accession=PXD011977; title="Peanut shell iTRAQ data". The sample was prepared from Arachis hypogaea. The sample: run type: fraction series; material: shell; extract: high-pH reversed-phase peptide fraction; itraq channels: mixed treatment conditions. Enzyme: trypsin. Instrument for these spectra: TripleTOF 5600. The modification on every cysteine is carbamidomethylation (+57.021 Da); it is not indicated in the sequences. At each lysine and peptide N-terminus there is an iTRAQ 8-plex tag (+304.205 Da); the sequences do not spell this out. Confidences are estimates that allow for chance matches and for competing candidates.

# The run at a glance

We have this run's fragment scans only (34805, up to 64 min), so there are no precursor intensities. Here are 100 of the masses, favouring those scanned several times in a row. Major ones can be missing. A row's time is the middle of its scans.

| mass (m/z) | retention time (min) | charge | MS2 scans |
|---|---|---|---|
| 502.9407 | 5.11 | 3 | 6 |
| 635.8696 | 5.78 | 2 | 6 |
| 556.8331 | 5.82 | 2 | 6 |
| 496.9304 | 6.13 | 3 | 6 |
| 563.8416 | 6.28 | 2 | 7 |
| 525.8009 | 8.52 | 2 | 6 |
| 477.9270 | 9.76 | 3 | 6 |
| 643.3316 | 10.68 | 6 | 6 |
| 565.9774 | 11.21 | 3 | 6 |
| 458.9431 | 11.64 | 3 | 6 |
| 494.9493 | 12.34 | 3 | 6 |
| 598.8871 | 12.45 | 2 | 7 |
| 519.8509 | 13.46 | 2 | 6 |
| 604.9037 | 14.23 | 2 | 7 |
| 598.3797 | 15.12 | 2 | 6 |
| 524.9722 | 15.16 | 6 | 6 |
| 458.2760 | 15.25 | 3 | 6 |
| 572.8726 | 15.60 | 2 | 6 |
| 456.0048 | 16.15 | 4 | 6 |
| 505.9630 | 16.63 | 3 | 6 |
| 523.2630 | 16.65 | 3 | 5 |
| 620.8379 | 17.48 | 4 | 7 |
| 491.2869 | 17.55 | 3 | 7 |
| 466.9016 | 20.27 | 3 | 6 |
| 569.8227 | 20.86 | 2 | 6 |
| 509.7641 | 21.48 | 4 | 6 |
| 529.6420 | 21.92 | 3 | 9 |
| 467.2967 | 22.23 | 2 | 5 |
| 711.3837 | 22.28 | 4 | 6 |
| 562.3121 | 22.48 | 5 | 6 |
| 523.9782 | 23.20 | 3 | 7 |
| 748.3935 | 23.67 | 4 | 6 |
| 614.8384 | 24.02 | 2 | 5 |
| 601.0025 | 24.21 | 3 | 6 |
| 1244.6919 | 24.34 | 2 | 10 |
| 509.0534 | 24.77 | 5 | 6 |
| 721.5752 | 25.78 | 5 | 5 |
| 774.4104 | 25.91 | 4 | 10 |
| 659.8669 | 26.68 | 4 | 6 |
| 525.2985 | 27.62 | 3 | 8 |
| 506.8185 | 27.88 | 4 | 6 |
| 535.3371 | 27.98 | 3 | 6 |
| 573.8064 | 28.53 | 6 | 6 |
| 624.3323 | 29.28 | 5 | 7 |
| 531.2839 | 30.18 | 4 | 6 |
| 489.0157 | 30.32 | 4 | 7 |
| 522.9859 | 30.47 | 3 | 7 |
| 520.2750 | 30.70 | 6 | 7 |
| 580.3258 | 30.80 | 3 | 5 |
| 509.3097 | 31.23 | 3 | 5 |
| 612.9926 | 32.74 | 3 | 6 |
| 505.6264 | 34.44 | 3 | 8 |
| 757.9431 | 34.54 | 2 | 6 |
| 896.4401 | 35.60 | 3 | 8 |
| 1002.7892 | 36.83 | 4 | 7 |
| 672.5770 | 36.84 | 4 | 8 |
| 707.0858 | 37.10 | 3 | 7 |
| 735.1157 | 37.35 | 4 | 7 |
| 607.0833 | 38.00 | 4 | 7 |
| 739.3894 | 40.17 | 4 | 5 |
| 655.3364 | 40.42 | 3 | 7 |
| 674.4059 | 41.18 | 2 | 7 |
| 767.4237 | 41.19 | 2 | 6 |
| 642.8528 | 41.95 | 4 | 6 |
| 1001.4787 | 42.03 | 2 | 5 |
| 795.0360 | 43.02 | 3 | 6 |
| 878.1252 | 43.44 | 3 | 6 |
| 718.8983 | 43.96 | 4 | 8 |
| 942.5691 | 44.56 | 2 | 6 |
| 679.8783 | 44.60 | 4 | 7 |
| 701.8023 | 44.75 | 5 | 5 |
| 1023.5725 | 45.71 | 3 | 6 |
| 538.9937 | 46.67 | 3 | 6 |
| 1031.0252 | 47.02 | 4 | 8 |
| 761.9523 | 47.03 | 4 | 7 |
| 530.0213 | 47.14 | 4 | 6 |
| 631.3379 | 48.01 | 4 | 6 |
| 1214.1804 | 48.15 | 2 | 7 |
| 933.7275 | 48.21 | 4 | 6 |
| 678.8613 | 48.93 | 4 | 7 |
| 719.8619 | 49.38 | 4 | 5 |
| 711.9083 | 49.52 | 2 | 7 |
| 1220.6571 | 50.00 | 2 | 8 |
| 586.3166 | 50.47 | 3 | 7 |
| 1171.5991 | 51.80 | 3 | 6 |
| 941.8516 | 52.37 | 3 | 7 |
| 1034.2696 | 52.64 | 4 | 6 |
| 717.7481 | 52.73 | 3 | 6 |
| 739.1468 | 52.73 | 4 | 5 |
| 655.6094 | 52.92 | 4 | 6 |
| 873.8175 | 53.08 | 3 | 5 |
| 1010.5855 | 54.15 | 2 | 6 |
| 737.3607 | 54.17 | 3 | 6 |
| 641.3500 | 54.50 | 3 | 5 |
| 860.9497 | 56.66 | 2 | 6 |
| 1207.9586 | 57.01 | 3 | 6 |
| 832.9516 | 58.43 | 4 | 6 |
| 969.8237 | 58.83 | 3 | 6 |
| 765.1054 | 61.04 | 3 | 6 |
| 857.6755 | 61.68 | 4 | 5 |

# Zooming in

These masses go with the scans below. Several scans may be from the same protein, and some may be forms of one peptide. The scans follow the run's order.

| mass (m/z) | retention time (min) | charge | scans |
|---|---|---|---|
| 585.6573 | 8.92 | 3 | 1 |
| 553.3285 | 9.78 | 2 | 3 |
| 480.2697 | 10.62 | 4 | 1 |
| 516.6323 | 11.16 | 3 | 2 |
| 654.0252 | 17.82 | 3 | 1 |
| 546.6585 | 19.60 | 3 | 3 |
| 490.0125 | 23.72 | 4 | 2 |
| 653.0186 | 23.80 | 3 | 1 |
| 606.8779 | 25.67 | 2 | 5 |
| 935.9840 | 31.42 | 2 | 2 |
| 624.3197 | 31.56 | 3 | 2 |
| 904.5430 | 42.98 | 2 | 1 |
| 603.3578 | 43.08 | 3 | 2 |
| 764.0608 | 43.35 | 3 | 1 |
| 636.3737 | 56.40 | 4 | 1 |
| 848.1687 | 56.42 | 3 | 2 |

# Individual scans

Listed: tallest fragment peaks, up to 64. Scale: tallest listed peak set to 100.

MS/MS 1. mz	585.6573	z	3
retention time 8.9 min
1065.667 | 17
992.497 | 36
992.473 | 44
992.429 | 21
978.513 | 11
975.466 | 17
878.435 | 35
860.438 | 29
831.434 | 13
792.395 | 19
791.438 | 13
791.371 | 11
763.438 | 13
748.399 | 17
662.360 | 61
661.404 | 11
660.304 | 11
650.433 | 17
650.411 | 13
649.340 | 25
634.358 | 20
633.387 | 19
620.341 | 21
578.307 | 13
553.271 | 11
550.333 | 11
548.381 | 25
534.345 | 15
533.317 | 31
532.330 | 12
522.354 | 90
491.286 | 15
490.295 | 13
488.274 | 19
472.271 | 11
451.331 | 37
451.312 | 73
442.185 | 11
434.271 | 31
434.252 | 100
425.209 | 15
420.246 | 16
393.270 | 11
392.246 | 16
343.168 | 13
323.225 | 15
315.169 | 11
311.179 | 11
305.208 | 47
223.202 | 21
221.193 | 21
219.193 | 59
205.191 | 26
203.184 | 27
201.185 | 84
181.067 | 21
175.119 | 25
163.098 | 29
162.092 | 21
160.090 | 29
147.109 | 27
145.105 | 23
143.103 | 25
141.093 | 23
Peak labels: 451.312 = y1; 522.354 = y2; 650.411 = y3; 434.252 = b1; 533.317 = b2; 662.360 = b3; 878.435 = b5; 992.473 = b6; 633.387 = y3-NH3; 860.438 = b5-H2O; 975.466 = b6-NH3; 634.358 = a3; 305.208 = tag ion
Best hit: EVEESNLQAK
Confidence: 98%
Other possibilities: -
Source protein: L-ascorbate peroxidase (Ahy_A08g040890, A0A445C0Z0)

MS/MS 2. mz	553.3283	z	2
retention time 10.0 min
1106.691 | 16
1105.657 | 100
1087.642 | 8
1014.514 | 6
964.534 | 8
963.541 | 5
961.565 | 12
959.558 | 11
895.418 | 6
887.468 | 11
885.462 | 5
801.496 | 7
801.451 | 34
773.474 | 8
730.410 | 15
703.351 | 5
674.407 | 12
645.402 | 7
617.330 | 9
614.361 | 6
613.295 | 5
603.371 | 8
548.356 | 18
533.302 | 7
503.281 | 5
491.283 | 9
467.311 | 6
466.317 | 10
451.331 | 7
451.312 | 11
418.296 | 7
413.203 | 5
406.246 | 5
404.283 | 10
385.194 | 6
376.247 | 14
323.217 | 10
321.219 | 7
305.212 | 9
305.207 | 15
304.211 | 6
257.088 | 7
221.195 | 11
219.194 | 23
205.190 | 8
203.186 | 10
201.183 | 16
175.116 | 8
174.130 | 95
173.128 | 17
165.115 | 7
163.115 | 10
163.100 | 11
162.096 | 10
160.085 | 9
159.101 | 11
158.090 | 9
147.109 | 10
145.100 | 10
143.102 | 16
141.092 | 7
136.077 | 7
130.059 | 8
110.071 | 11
Peak labels: 175.116 = y1; 617.330 = y6; 730.410 = y7; 376.247 = b1; 603.371 = b3; 674.407 = b4; 773.474 = b5; 158.090 = y1-NH3; 1105.657 = prec; 305.212 = tag ion
Best hit: ALNAVASR
Confidence: 90%
Other possibilities: -
Source protein: Malate dehydrogenase [NADP], chloroplastic (Ahy_B09g098555, A0A444XRL1)

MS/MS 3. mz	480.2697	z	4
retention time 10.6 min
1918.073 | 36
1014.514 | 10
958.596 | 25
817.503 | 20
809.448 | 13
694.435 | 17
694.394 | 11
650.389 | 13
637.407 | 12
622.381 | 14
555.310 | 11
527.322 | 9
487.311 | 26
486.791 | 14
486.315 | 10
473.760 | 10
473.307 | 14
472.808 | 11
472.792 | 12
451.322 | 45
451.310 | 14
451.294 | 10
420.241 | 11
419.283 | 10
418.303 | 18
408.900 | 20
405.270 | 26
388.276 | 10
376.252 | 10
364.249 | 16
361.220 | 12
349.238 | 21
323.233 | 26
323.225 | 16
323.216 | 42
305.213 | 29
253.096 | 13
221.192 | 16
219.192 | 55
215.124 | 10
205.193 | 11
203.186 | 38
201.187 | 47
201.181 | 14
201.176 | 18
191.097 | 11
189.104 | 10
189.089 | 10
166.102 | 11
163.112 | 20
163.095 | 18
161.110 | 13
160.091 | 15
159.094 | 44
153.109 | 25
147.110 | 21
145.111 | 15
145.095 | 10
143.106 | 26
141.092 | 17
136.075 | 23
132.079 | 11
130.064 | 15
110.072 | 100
Peak labels: no ion series assigned
Best hit: unknown

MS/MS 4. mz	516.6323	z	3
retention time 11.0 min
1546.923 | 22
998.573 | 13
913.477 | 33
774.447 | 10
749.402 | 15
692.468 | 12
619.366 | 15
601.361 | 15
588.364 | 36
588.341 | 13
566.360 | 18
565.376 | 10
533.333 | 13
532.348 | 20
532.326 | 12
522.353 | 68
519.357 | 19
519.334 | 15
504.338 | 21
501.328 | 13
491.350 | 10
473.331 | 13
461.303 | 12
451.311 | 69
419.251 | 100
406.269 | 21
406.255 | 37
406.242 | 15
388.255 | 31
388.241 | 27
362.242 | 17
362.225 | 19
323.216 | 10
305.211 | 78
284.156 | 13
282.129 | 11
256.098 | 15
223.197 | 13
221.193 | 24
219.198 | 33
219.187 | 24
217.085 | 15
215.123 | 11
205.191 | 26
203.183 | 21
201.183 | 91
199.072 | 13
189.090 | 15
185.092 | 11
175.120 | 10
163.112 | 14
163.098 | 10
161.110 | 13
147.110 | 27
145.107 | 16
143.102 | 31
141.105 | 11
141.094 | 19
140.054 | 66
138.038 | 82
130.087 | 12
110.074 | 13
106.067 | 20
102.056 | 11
Peak labels: 451.311 = y1; 522.353 = y2; 532.348 = b2; 619.366 = b3; 913.477 = b5; 998.573 = y6-H2O; 601.361 = b3-H2O; 504.338 = a2; 305.211 = tag ion
Best hit: LNSYMIAK
Confidence: 70%
Other possibilities: -
Source protein: Uncharacterized protein (Ahy_B08g089223, A0A444XXN7), if the peptide is right

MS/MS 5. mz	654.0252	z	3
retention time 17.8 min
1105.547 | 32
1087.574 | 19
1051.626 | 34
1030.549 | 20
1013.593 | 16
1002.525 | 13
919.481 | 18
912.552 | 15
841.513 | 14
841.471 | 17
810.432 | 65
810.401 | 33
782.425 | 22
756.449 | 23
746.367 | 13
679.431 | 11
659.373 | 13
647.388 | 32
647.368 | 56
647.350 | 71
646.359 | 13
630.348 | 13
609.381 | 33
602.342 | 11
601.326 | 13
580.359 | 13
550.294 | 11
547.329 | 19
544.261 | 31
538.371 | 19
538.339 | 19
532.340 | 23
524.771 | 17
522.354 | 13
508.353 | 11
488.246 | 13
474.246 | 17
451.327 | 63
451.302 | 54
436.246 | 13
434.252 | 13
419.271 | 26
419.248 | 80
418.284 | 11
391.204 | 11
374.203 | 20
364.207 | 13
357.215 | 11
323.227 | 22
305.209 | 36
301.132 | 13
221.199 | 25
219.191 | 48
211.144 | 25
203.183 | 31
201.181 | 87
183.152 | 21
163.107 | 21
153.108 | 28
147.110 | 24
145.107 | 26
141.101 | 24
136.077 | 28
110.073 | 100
Peak labels: 609.381 = y3; 756.449 = y4; 912.552 = y6; 1013.593 = y7; 419.248 = b1; 532.340 = b2; 647.368 = b3; 810.432 = b4; 474.246 = b5++; 524.771 = b6++; 1105.547 = b7; 630.348 = b3-NH3; 746.367 = b11-H2O++; 110.073 = imm. H; 136.077 = imm. Y
Best hit: NIDYHTGVFASK
Confidence: 99%
Other possibilities: -
Source protein: a variant or close relative of dihydrolipoyl dehydrogenase (Ahy_A01g001063, A0A445ELZ8)

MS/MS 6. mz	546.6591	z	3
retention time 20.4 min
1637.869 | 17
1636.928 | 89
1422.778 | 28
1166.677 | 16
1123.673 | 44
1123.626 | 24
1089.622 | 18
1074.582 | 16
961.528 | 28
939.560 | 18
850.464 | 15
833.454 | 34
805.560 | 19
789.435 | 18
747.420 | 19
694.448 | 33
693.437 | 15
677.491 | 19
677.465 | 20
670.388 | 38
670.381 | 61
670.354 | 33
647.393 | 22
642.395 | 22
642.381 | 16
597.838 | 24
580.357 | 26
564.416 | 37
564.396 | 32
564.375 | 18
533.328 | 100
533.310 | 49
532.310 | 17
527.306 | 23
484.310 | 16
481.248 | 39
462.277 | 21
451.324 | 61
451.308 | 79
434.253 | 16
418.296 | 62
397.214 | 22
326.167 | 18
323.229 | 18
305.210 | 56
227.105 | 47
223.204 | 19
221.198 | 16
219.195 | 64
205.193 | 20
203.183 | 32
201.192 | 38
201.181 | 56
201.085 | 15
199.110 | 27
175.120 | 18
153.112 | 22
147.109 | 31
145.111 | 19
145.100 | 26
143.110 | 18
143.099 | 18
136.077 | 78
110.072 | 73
Peak labels: 451.324 = y1; 564.396 = y2; 677.491 = y3; 805.560 = y4; 418.296 = b1; 533.328 = b2; 670.381 = b3; 833.454 = b4; 481.248 = b5++; 1074.582 = b6; 642.381 = a3; 110.072 = imm. H; 136.077 = imm. Y
Best hit: LDHYQILK
Confidence: 99%
Other possibilities: -
Source protein: 50S ribosomal protein L23, chloroplastic (Ahy_A04g017222, A0A445DAC4)

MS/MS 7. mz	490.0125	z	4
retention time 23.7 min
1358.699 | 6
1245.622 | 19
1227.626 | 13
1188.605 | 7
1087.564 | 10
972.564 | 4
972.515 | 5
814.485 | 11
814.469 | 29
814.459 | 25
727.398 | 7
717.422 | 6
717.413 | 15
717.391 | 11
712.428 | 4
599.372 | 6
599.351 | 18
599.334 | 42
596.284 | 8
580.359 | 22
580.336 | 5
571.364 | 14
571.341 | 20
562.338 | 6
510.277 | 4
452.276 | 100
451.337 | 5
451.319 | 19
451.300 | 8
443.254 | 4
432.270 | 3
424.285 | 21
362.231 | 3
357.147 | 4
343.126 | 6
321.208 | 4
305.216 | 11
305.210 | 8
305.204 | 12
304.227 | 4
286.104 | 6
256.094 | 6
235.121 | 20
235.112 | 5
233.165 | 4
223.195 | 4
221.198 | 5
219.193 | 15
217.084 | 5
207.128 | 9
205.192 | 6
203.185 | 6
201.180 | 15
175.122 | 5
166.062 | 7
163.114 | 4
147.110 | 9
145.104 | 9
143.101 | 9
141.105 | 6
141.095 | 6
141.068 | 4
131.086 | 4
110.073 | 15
Peak labels: 451.319 = y1; 580.359 = y2; 717.422 = y3; 814.469 = y4; 443.254 = y5++; 1087.564 = y7; 1188.605 = y8; 1245.622 = y9; 1358.699 = y10; 452.276 = b1; 599.351 = b2; 712.428 = b3; 562.338 = y2-H2O; 1227.626 = y9-H2O; 424.285 = a1; 571.364 = a2; 110.073 = imm. H; 305.210 = tag ion
Best hit: FFLGTDSAPHEK
Confidence: 99%
Other possibilities: -
Source protein: Dihydroorotase, mitochondrial (Ahy_A08g040461, A0A445BZA4)

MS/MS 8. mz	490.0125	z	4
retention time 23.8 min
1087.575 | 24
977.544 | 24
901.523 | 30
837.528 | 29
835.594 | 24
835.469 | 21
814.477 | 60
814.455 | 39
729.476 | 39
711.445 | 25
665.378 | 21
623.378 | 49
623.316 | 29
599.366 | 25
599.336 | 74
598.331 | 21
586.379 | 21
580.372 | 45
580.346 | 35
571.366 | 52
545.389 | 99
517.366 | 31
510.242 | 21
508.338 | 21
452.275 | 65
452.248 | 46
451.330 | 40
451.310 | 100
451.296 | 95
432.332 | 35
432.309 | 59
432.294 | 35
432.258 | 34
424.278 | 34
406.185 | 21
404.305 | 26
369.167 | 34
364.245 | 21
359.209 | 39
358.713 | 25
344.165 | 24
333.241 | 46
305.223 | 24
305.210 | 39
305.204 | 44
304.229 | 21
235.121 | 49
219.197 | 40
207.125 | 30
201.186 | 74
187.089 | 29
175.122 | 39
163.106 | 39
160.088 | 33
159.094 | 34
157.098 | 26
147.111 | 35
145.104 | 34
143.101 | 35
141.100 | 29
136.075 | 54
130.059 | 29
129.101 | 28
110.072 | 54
Same precursor as scan 7 and at about the same time. Shared peaks include scan 7's b1, y1, y2, y4 and y7.
Peak labels: 451.310 = y1; 580.372 = y2; 359.209 = y3++; 814.477 = y4; 1087.575 = y7; 623.316 = y9++; 452.275 = b1; 599.336 = b2; 424.278 = a1; 110.072 = imm. H; 305.210 = tag ion
Best hit: FFLGTDSAPHEK
Confidence: 99%
Other possibilities: -
Source protein: Dihydroorotase, mitochondrial (Ahy_A08g040461, A0A445BZA4)

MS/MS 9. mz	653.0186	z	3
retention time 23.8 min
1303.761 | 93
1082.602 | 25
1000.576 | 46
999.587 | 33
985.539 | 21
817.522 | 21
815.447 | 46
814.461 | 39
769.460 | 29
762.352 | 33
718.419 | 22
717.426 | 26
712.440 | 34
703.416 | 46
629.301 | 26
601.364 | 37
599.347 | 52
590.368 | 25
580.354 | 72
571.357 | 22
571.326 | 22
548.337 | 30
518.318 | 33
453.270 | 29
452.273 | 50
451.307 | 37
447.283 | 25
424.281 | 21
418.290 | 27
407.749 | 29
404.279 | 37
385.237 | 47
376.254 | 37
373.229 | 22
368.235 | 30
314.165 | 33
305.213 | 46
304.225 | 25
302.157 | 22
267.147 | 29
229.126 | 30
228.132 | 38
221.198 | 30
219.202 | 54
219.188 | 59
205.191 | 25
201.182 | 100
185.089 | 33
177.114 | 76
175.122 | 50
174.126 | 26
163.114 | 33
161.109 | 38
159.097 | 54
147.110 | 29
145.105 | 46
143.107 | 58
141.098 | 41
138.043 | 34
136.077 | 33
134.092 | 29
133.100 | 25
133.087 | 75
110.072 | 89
Same neutral mass as scan 7, at another charge and at about the same time. Shared peaks include scan 7's b1, b2, b3, y2, y3 and y4.
Peak labels: 580.354 = y2; 717.426 = y3; 814.461 = y4; 452.273 = b1; 599.347 = b2; 712.440 = b3; 769.460 = b4; 985.539 = b6; 424.281 = a1; 571.357 = a2; 110.072 = imm. H; 305.213 = tag ion
Best hit: FFLGTDSAPHEK
Confidence: 99%
Other possibilities: -
Source protein: Dihydroorotase, mitochondrial (Ahy_A08g040461, A0A445BZA4)

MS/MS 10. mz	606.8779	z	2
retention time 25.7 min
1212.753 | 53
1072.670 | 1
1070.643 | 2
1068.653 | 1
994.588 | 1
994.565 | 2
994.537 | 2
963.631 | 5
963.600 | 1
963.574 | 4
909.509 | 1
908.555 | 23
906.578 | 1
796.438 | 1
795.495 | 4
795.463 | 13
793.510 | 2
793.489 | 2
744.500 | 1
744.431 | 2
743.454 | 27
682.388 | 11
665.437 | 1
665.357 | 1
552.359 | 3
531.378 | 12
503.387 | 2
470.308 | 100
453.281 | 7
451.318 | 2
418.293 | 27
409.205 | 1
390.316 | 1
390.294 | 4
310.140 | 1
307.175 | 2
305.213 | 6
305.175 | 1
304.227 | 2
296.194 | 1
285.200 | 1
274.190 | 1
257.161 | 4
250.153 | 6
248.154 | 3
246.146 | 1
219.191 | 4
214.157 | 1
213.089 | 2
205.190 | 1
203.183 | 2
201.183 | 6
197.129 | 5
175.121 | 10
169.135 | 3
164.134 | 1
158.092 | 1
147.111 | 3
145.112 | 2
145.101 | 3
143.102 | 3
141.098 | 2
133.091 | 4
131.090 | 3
Peak labels: 175.121 = y1; 274.190 = y2; 470.308 = y4; 682.388 = y6; 795.463 = y7; 418.293 = b1; 531.378 = b2; 743.454 = b4; 158.092 = y1-NH3; 257.161 = y2-NH3; 453.281 = y4-NH3; 665.357 = y6-NH3; 503.387 = a2; 1212.753 = prec; 197.129 = PV internal; 296.194 = PVV internal; 310.140 = PDP internal; 409.205 = PDPV internal; 305.213 = tag ion
Best hit: ILPDPVVR
Confidence: 98%
Other possibilities: -
Source protein: MD-2-related lipid-recognition domain-containing protein (Ahy_A07g031635, A0A445C4M4)

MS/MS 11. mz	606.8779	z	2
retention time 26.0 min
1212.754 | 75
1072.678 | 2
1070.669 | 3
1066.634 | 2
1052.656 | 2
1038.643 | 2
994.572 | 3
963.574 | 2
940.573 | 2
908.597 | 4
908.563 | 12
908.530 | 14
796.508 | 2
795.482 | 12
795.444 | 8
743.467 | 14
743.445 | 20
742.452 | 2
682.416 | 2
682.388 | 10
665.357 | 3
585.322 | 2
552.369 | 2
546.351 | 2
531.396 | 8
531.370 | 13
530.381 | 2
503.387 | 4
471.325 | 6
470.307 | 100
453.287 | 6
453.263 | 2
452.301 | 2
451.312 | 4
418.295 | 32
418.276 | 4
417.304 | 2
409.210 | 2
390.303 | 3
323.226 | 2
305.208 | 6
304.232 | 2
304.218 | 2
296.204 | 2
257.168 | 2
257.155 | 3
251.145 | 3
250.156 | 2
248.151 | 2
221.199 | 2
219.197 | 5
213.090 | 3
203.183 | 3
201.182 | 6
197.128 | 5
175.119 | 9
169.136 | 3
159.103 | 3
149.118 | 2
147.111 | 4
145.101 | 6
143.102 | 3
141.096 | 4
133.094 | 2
Same precursor as scan 10 and at about the same time. The peaks in common include scan 10's b1, y1, y4 and y6.
Peak labels: 175.119 = y1; 470.307 = y4; 682.388 = y6; 418.295 = b1; 1038.643 = b7; 665.357 = y6-NH3; 390.303 = a1; 503.387 = a2; 1212.754 = prec; 197.128 = PV internal; 409.210 = PDPV internal
Best hit: ILPDPVVR
Confidence: 90%
Other possibilities: -
Source protein: MD-2-related lipid-recognition domain-containing protein (Ahy_A07g031635, A0A445C4M4)

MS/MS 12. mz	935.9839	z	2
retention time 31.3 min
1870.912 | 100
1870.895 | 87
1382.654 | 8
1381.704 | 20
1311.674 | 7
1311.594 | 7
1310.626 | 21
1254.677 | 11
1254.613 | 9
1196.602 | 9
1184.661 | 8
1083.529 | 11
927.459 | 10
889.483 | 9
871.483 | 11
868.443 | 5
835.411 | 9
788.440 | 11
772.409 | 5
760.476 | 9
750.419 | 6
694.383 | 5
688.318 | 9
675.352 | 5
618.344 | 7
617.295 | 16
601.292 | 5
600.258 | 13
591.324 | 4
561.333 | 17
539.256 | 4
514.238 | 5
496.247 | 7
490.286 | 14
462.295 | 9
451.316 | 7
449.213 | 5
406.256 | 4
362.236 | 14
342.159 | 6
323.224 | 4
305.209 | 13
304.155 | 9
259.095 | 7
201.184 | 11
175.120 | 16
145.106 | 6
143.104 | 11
Peak labels: 175.120 = y1; 617.295 = y5; 688.318 = y6; 835.411 = y7; 1083.529 = y9; 1196.602 = y10; 1310.626 = y12; 362.236 = b1; 490.286 = b2; 561.333 = b3; 618.344 = b4; 1254.677 = b10; 600.258 = y5-NH3; 871.483 = b7-H2O; 462.295 = a2; 927.459 = prec-NH3++
Best hit: GQAGGLTFFAPSEER
Confidence: 99%
Other possibilities: -
Source protein: Uncharacterized protein (Ahy_B06g079784, A0A444YG83)

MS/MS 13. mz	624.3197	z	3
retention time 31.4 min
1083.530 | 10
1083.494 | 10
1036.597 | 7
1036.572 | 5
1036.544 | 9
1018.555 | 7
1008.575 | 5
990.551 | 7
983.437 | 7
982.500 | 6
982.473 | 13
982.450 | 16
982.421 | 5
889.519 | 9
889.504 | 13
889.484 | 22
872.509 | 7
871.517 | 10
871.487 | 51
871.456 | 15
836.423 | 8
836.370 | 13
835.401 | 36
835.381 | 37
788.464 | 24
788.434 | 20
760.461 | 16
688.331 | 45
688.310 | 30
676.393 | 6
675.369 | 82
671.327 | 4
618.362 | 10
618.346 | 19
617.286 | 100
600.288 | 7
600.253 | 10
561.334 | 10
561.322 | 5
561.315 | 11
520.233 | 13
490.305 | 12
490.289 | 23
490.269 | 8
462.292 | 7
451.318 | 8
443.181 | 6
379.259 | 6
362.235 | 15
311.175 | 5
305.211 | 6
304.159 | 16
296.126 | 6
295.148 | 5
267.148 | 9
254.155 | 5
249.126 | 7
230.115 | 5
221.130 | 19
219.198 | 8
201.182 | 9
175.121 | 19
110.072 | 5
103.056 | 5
The same neutral mass as scan 12, at another charge and at about the same time. The peaks in common include scan 12's b1, b2, b3, b4, y1, y5, y6 and y7.
Peak labels: 175.121 = y1; 304.159 = y2; 520.233 = y4; 617.286 = y5; 688.331 = y6; 835.401 = y7; 982.473 = y8; 1083.494 = y9; 362.235 = b1; 490.289 = b2; 561.334 = b3; 618.346 = b4; 675.369 = b5; 788.464 = b6; 889.504 = b7; 1036.572 = b8; 600.253 = y5-NH3; 871.487 = b7-H2O; 1018.555 = b8-H2O; 462.292 = a2; 760.461 = a6; 1008.575 = a8; 305.211 = tag ion
Best hit: GQAGGLTFFAPSEER
Confidence: 99%
Other possibilities: -
Source protein: Uncharacterized protein (Ahy_B06g079784, A0A444YG83)

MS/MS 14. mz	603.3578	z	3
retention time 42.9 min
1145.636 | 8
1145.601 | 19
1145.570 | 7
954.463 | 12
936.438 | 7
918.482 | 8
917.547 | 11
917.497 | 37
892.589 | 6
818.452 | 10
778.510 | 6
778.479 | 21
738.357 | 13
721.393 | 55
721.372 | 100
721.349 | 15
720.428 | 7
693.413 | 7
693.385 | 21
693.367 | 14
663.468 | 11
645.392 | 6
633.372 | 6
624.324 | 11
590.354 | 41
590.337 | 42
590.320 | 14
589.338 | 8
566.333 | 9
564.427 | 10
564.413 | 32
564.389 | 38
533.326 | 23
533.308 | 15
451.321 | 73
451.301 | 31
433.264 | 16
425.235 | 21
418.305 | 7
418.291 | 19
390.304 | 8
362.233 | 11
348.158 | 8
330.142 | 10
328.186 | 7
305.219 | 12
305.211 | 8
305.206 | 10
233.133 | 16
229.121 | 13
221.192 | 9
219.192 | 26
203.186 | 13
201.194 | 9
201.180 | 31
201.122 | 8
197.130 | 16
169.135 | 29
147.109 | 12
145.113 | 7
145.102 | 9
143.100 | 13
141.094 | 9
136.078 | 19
Peak labels: 451.321 = y1; 564.413 = y2; 663.468 = y3; 778.510 = y4; 418.291 = b1; 533.326 = b2; 590.337 = b3; 721.393 = b4; 818.452 = b5; 917.497 = b6; 1145.601 = b8; 390.304 = a1; 328.186 = VID internal
Best hit: IDGMPVIDVIK
Confidence: 99%
Other possibilities: -
Source protein: Malate dehydrogenase [NADP], chloroplastic (Ahy_B09g098555, A0A444XRL1)

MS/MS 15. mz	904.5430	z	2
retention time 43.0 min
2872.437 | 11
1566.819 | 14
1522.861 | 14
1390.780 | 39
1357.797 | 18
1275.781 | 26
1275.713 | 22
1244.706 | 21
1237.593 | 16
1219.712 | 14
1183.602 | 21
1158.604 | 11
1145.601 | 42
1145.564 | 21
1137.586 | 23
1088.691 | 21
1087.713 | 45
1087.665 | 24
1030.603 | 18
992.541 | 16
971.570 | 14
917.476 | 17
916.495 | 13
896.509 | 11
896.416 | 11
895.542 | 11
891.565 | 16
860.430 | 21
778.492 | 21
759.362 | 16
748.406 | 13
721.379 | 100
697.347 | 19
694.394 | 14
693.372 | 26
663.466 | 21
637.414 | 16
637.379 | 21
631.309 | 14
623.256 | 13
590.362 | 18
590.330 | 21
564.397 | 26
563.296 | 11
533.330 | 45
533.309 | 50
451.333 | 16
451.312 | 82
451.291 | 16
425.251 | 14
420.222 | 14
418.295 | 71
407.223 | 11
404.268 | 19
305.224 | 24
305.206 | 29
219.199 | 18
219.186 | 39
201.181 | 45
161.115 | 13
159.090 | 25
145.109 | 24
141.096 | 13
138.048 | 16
Same neutral mass as scan 14, in a different charge state and at about the same time. Recurring here: that scan's b1, b2, b3, b4, b8, y1, y3 and y4.
Peak labels: 451.312 = y1; 564.397 = y2; 663.466 = y3; 778.492 = y4; 891.565 = y5; 1087.713 = y7; 1275.781 = y9; 1390.780 = y10; 418.295 = b1; 533.330 = b2; 590.330 = b3; 721.379 = b4; 1030.603 = b7; 1145.601 = b8; 1244.706 = b9; 1357.797 = b10; 895.542 = prec-H2O++
Best hit: IDGMPVIDVIK
Confidence: 99%
Other possibilities: -
Source protein: Malate dehydrogenase [NADP], chloroplastic (Ahy_B09g098555, A0A444XRL1)

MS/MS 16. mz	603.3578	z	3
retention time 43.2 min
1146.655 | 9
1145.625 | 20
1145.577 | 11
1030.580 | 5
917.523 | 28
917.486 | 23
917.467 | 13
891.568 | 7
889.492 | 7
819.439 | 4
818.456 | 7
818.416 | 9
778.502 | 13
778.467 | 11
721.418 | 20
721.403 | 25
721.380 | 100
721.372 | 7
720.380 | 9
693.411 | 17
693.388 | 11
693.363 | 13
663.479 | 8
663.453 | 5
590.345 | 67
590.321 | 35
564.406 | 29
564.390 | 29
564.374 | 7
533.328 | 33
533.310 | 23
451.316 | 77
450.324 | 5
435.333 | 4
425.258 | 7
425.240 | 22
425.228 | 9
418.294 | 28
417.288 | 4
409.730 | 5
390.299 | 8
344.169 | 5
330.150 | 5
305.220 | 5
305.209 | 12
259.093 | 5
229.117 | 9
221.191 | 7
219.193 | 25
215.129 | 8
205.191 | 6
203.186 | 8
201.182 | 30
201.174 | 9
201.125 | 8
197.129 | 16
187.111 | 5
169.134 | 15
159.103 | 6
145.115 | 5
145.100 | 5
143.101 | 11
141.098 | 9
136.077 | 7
The same precursor as scan 14 and at about the same time. Recurring here: that scan's b2, b3, b4, b8, y1, y2, y3 and y4.
Peak labels: 451.316 = y1; 564.406 = y2; 663.479 = y3; 778.502 = y4; 891.568 = y5; 418.294 = b1; 533.328 = b2; 590.345 = b3; 721.380 = b4; 917.523 = b6; 1030.580 = b7; 1145.625 = b8; 390.299 = a1; 693.388 = a4; 169.134 = PV-CO internal; 197.129 = PV internal; 201.125 = ID-CO internal; 229.117 = ID internal; 425.240 = PVID internal
Best hit: IDGMPVIDVIK
Confidence: 99%
Other possibilities: -
Source protein: Malate dehydrogenase [NADP], chloroplastic (Ahy_B09g098555, A0A444XRL1)

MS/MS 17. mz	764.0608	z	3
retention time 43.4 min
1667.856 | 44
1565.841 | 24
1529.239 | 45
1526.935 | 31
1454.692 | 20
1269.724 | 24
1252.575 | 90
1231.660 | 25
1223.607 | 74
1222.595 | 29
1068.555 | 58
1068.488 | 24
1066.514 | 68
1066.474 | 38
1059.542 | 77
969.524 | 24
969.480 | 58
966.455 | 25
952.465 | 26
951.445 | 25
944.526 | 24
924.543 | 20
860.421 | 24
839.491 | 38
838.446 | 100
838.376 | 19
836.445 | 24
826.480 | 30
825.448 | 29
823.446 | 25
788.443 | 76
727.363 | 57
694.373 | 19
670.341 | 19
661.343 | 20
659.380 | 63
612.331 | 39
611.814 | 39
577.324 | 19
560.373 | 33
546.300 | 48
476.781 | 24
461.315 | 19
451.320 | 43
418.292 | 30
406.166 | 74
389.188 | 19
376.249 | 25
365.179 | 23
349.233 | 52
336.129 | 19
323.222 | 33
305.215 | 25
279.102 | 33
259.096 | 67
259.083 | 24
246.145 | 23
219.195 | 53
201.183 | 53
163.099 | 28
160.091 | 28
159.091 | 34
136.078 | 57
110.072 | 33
Peak labels: 546.300 = y6; 659.380 = y7; 944.526 = y10; 1059.542 = y11; 1222.595 = y12; 611.814 = y12++; 661.343 = y13++; 376.249 = b1; 560.373 = b3; 838.446 = b5; 1068.555 = b7; 136.078 = imm. Y
Best hit: ALAYDMVYN(deam)GVEIGGGSLR
Confidence: 98%
Other possibilities: -
Source protein: Aminoacyl-transfer RNA synthetases class-II family profile domain-containing protein (Ahy_B05g076257, A0A444Z2V8)

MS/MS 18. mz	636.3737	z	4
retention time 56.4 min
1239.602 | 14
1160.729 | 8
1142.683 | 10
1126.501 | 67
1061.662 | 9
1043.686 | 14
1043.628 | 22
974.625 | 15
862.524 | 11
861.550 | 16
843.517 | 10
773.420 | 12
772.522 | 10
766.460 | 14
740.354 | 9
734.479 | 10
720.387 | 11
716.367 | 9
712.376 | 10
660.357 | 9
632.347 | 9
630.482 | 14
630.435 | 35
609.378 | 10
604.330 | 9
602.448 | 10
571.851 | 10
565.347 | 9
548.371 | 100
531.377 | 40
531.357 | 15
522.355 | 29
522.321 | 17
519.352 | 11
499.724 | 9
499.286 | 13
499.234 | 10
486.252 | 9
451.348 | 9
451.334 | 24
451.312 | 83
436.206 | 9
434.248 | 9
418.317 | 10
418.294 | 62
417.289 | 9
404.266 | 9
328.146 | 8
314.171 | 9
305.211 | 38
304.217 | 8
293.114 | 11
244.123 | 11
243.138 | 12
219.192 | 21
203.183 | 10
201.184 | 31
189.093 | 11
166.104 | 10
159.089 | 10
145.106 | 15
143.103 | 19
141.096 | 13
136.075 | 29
Peak labels: 451.312 = y1; 548.371 = y2; 734.479 = y4; 418.294 = b1; 531.377 = b2; 861.550 = b6; 974.625 = b7; 1061.662 = b8; 1160.729 = b9; 531.357 = y2-NH3; 843.517 = b6-H2O; 1043.628 = b8-H2O; 602.448 = a3; 314.171 = IEA internal
Best hit: LLVSSGLSVIEATSFVSPK
Confidence: 99%
Other possibilities: -
Source protein: hydroxymethylglutaryl-CoA lyase (Ahy_A04g017695, A0A445DBS4)

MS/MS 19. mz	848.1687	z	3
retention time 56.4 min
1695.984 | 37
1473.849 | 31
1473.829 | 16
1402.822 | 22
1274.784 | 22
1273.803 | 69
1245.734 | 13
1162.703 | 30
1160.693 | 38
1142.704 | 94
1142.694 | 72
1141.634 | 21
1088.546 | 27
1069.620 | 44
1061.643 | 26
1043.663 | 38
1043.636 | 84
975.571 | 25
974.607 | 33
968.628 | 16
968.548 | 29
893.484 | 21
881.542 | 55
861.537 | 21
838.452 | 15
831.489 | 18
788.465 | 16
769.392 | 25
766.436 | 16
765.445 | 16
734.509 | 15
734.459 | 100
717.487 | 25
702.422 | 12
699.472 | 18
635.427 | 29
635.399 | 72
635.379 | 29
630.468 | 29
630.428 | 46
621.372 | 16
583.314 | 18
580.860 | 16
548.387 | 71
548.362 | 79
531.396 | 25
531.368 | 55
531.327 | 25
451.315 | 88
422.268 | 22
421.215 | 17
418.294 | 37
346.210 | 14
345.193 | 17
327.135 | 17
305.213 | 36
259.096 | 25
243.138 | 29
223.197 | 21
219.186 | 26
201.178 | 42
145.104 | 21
The same neutral mass as scan 18, at another charge and at about the same time. Shared peaks include that scan's b1, b2, b6, b7, b8, y1 and y2.
Peak labels: 451.315 = y1; 548.362 = y2; 635.399 = y3; 734.459 = y4; 881.542 = y5; 968.548 = y6; 1069.620 = y7; 418.294 = b1; 531.368 = b2; 717.487 = b4; 861.537 = b6; 974.607 = b7; 1061.643 = b8; 1160.693 = b9; 1273.803 = b10; 1402.822 = b11; 1473.849 = b12; 699.472 = b4-H2O; 1043.636 = b8-H2O; 1142.704 = b9-H2O; 305.213 = tag ion
Best hit: LLVSSGLSVIEATSFVSPK
Confidence: 99%
Other possibilities: -
Source protein: hydroxymethylglutaryl-CoA lyase (Ahy_A04g017695, A0A445DBS4)

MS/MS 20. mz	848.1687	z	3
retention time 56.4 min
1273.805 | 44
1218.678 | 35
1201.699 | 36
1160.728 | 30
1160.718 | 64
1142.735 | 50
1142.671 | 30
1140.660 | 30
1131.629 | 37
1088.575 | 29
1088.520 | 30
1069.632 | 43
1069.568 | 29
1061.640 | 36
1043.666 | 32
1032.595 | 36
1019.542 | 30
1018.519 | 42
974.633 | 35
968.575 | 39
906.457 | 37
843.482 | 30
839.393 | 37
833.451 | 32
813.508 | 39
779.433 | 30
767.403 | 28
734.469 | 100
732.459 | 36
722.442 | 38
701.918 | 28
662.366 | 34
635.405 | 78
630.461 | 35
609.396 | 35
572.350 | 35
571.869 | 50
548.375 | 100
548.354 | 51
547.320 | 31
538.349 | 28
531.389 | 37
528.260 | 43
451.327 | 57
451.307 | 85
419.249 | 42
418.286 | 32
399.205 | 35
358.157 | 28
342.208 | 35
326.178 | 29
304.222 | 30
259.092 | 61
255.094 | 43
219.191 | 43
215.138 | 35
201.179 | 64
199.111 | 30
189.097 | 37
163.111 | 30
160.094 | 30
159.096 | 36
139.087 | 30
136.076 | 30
Same precursor as scan 19 and at about the same time. Shared peaks include scan 19's b8, b9, b10, y1, y2, y3, y4 and y7.
Peak labels: 451.327 = y1; 548.375 = y2; 635.405 = y3; 734.469 = y4; 968.575 = y6; 1069.632 = y7; 1140.660 = y8; 531.389 = b2; 630.461 = b3; 974.633 = b7; 1061.640 = b8; 1160.718 = b9; 1273.805 = b10
Best hit: LLVSSGLSVIEATSFVSPK
Confidence: 99%
Other possibilities: -
Source protein: hydroxymethylglutaryl-CoA lyase (Ahy_A04g017695, A0A445DBS4)

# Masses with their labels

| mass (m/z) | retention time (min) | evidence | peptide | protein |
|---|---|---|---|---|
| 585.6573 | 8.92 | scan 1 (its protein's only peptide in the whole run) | EVEESNLQAK | L-ascorbate peroxidase (A0A445C0Z0) (rests on one peptide) |
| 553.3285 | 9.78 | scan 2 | ALNAVASR | Malate dehydrogenase [NADP], chloroplastic (A0A444XRL1) |
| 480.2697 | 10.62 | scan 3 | unlabelled | - |
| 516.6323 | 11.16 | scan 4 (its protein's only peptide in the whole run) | LNSYMIAK (uncertain) | Uncharacterized protein (A0A444XXN7), if the peptide is right (rests on one peptide) |
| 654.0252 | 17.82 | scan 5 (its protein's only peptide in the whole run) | NIDYHTGVFASK | a variant or close relative of dihydrolipoyl dehydrogenase (A0A445ELZ8) (rests on one peptide) |
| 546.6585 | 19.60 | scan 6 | LDHYQILK | 50S ribosomal protein L23, chloroplastic (A0A445DAC4) |
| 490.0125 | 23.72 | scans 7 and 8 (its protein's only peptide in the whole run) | FFLGTDSAPHEK | Dihydroorotase, mitochondrial (A0A445BZA4) (rests on one peptide) |
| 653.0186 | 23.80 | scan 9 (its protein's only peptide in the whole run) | FFLGTDSAPHEK | Dihydroorotase, mitochondrial (A0A445BZA4) (rests on one peptide) |
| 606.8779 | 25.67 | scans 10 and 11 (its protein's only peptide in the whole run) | ILPDPVVR | MD-2-related lipid-recognition domain-containing protein (A0A445C4M4) (rests on one peptide) |
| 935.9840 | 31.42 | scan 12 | GQAGGLTFFAPSEER | Uncharacterized protein (A0A444YG83) |
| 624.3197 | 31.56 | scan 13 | GQAGGLTFFAPSEER | Uncharacterized protein (A0A444YG83) |
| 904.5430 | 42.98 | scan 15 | IDGMPVIDVIK | Malate dehydrogenase [NADP], chloroplastic (A0A444XRL1) |
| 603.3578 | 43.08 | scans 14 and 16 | IDGMPVIDVIK | Malate dehydrogenase [NADP], chloroplastic (A0A444XRL1) |
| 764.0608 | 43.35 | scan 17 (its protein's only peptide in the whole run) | ALAYDMVYN(deam)GVEIGGGSLR | Aminoacyl-transfer RNA synthetases class-II family profile domain-containing protein (A0A444Z2V8) (rests on one peptide) |
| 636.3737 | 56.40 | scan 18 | LLVSSGLSVIEATSFVSPK | hydroxymethylglutaryl-CoA lyase (A0A445DBS4) |
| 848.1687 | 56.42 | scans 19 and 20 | LLVSSGLSVIEATSFVSPK | hydroxymethylglutaryl-CoA lyase (A0A445DBS4) |

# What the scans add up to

- Scans 2, 14, 15 and 16: 2 peptides of Malate dehydrogenase [NADP], chloroplastic (Ahy_B09g098555, A0A444XRL1). These scans cover residues 205-212 and 290-300 of its 439 residues.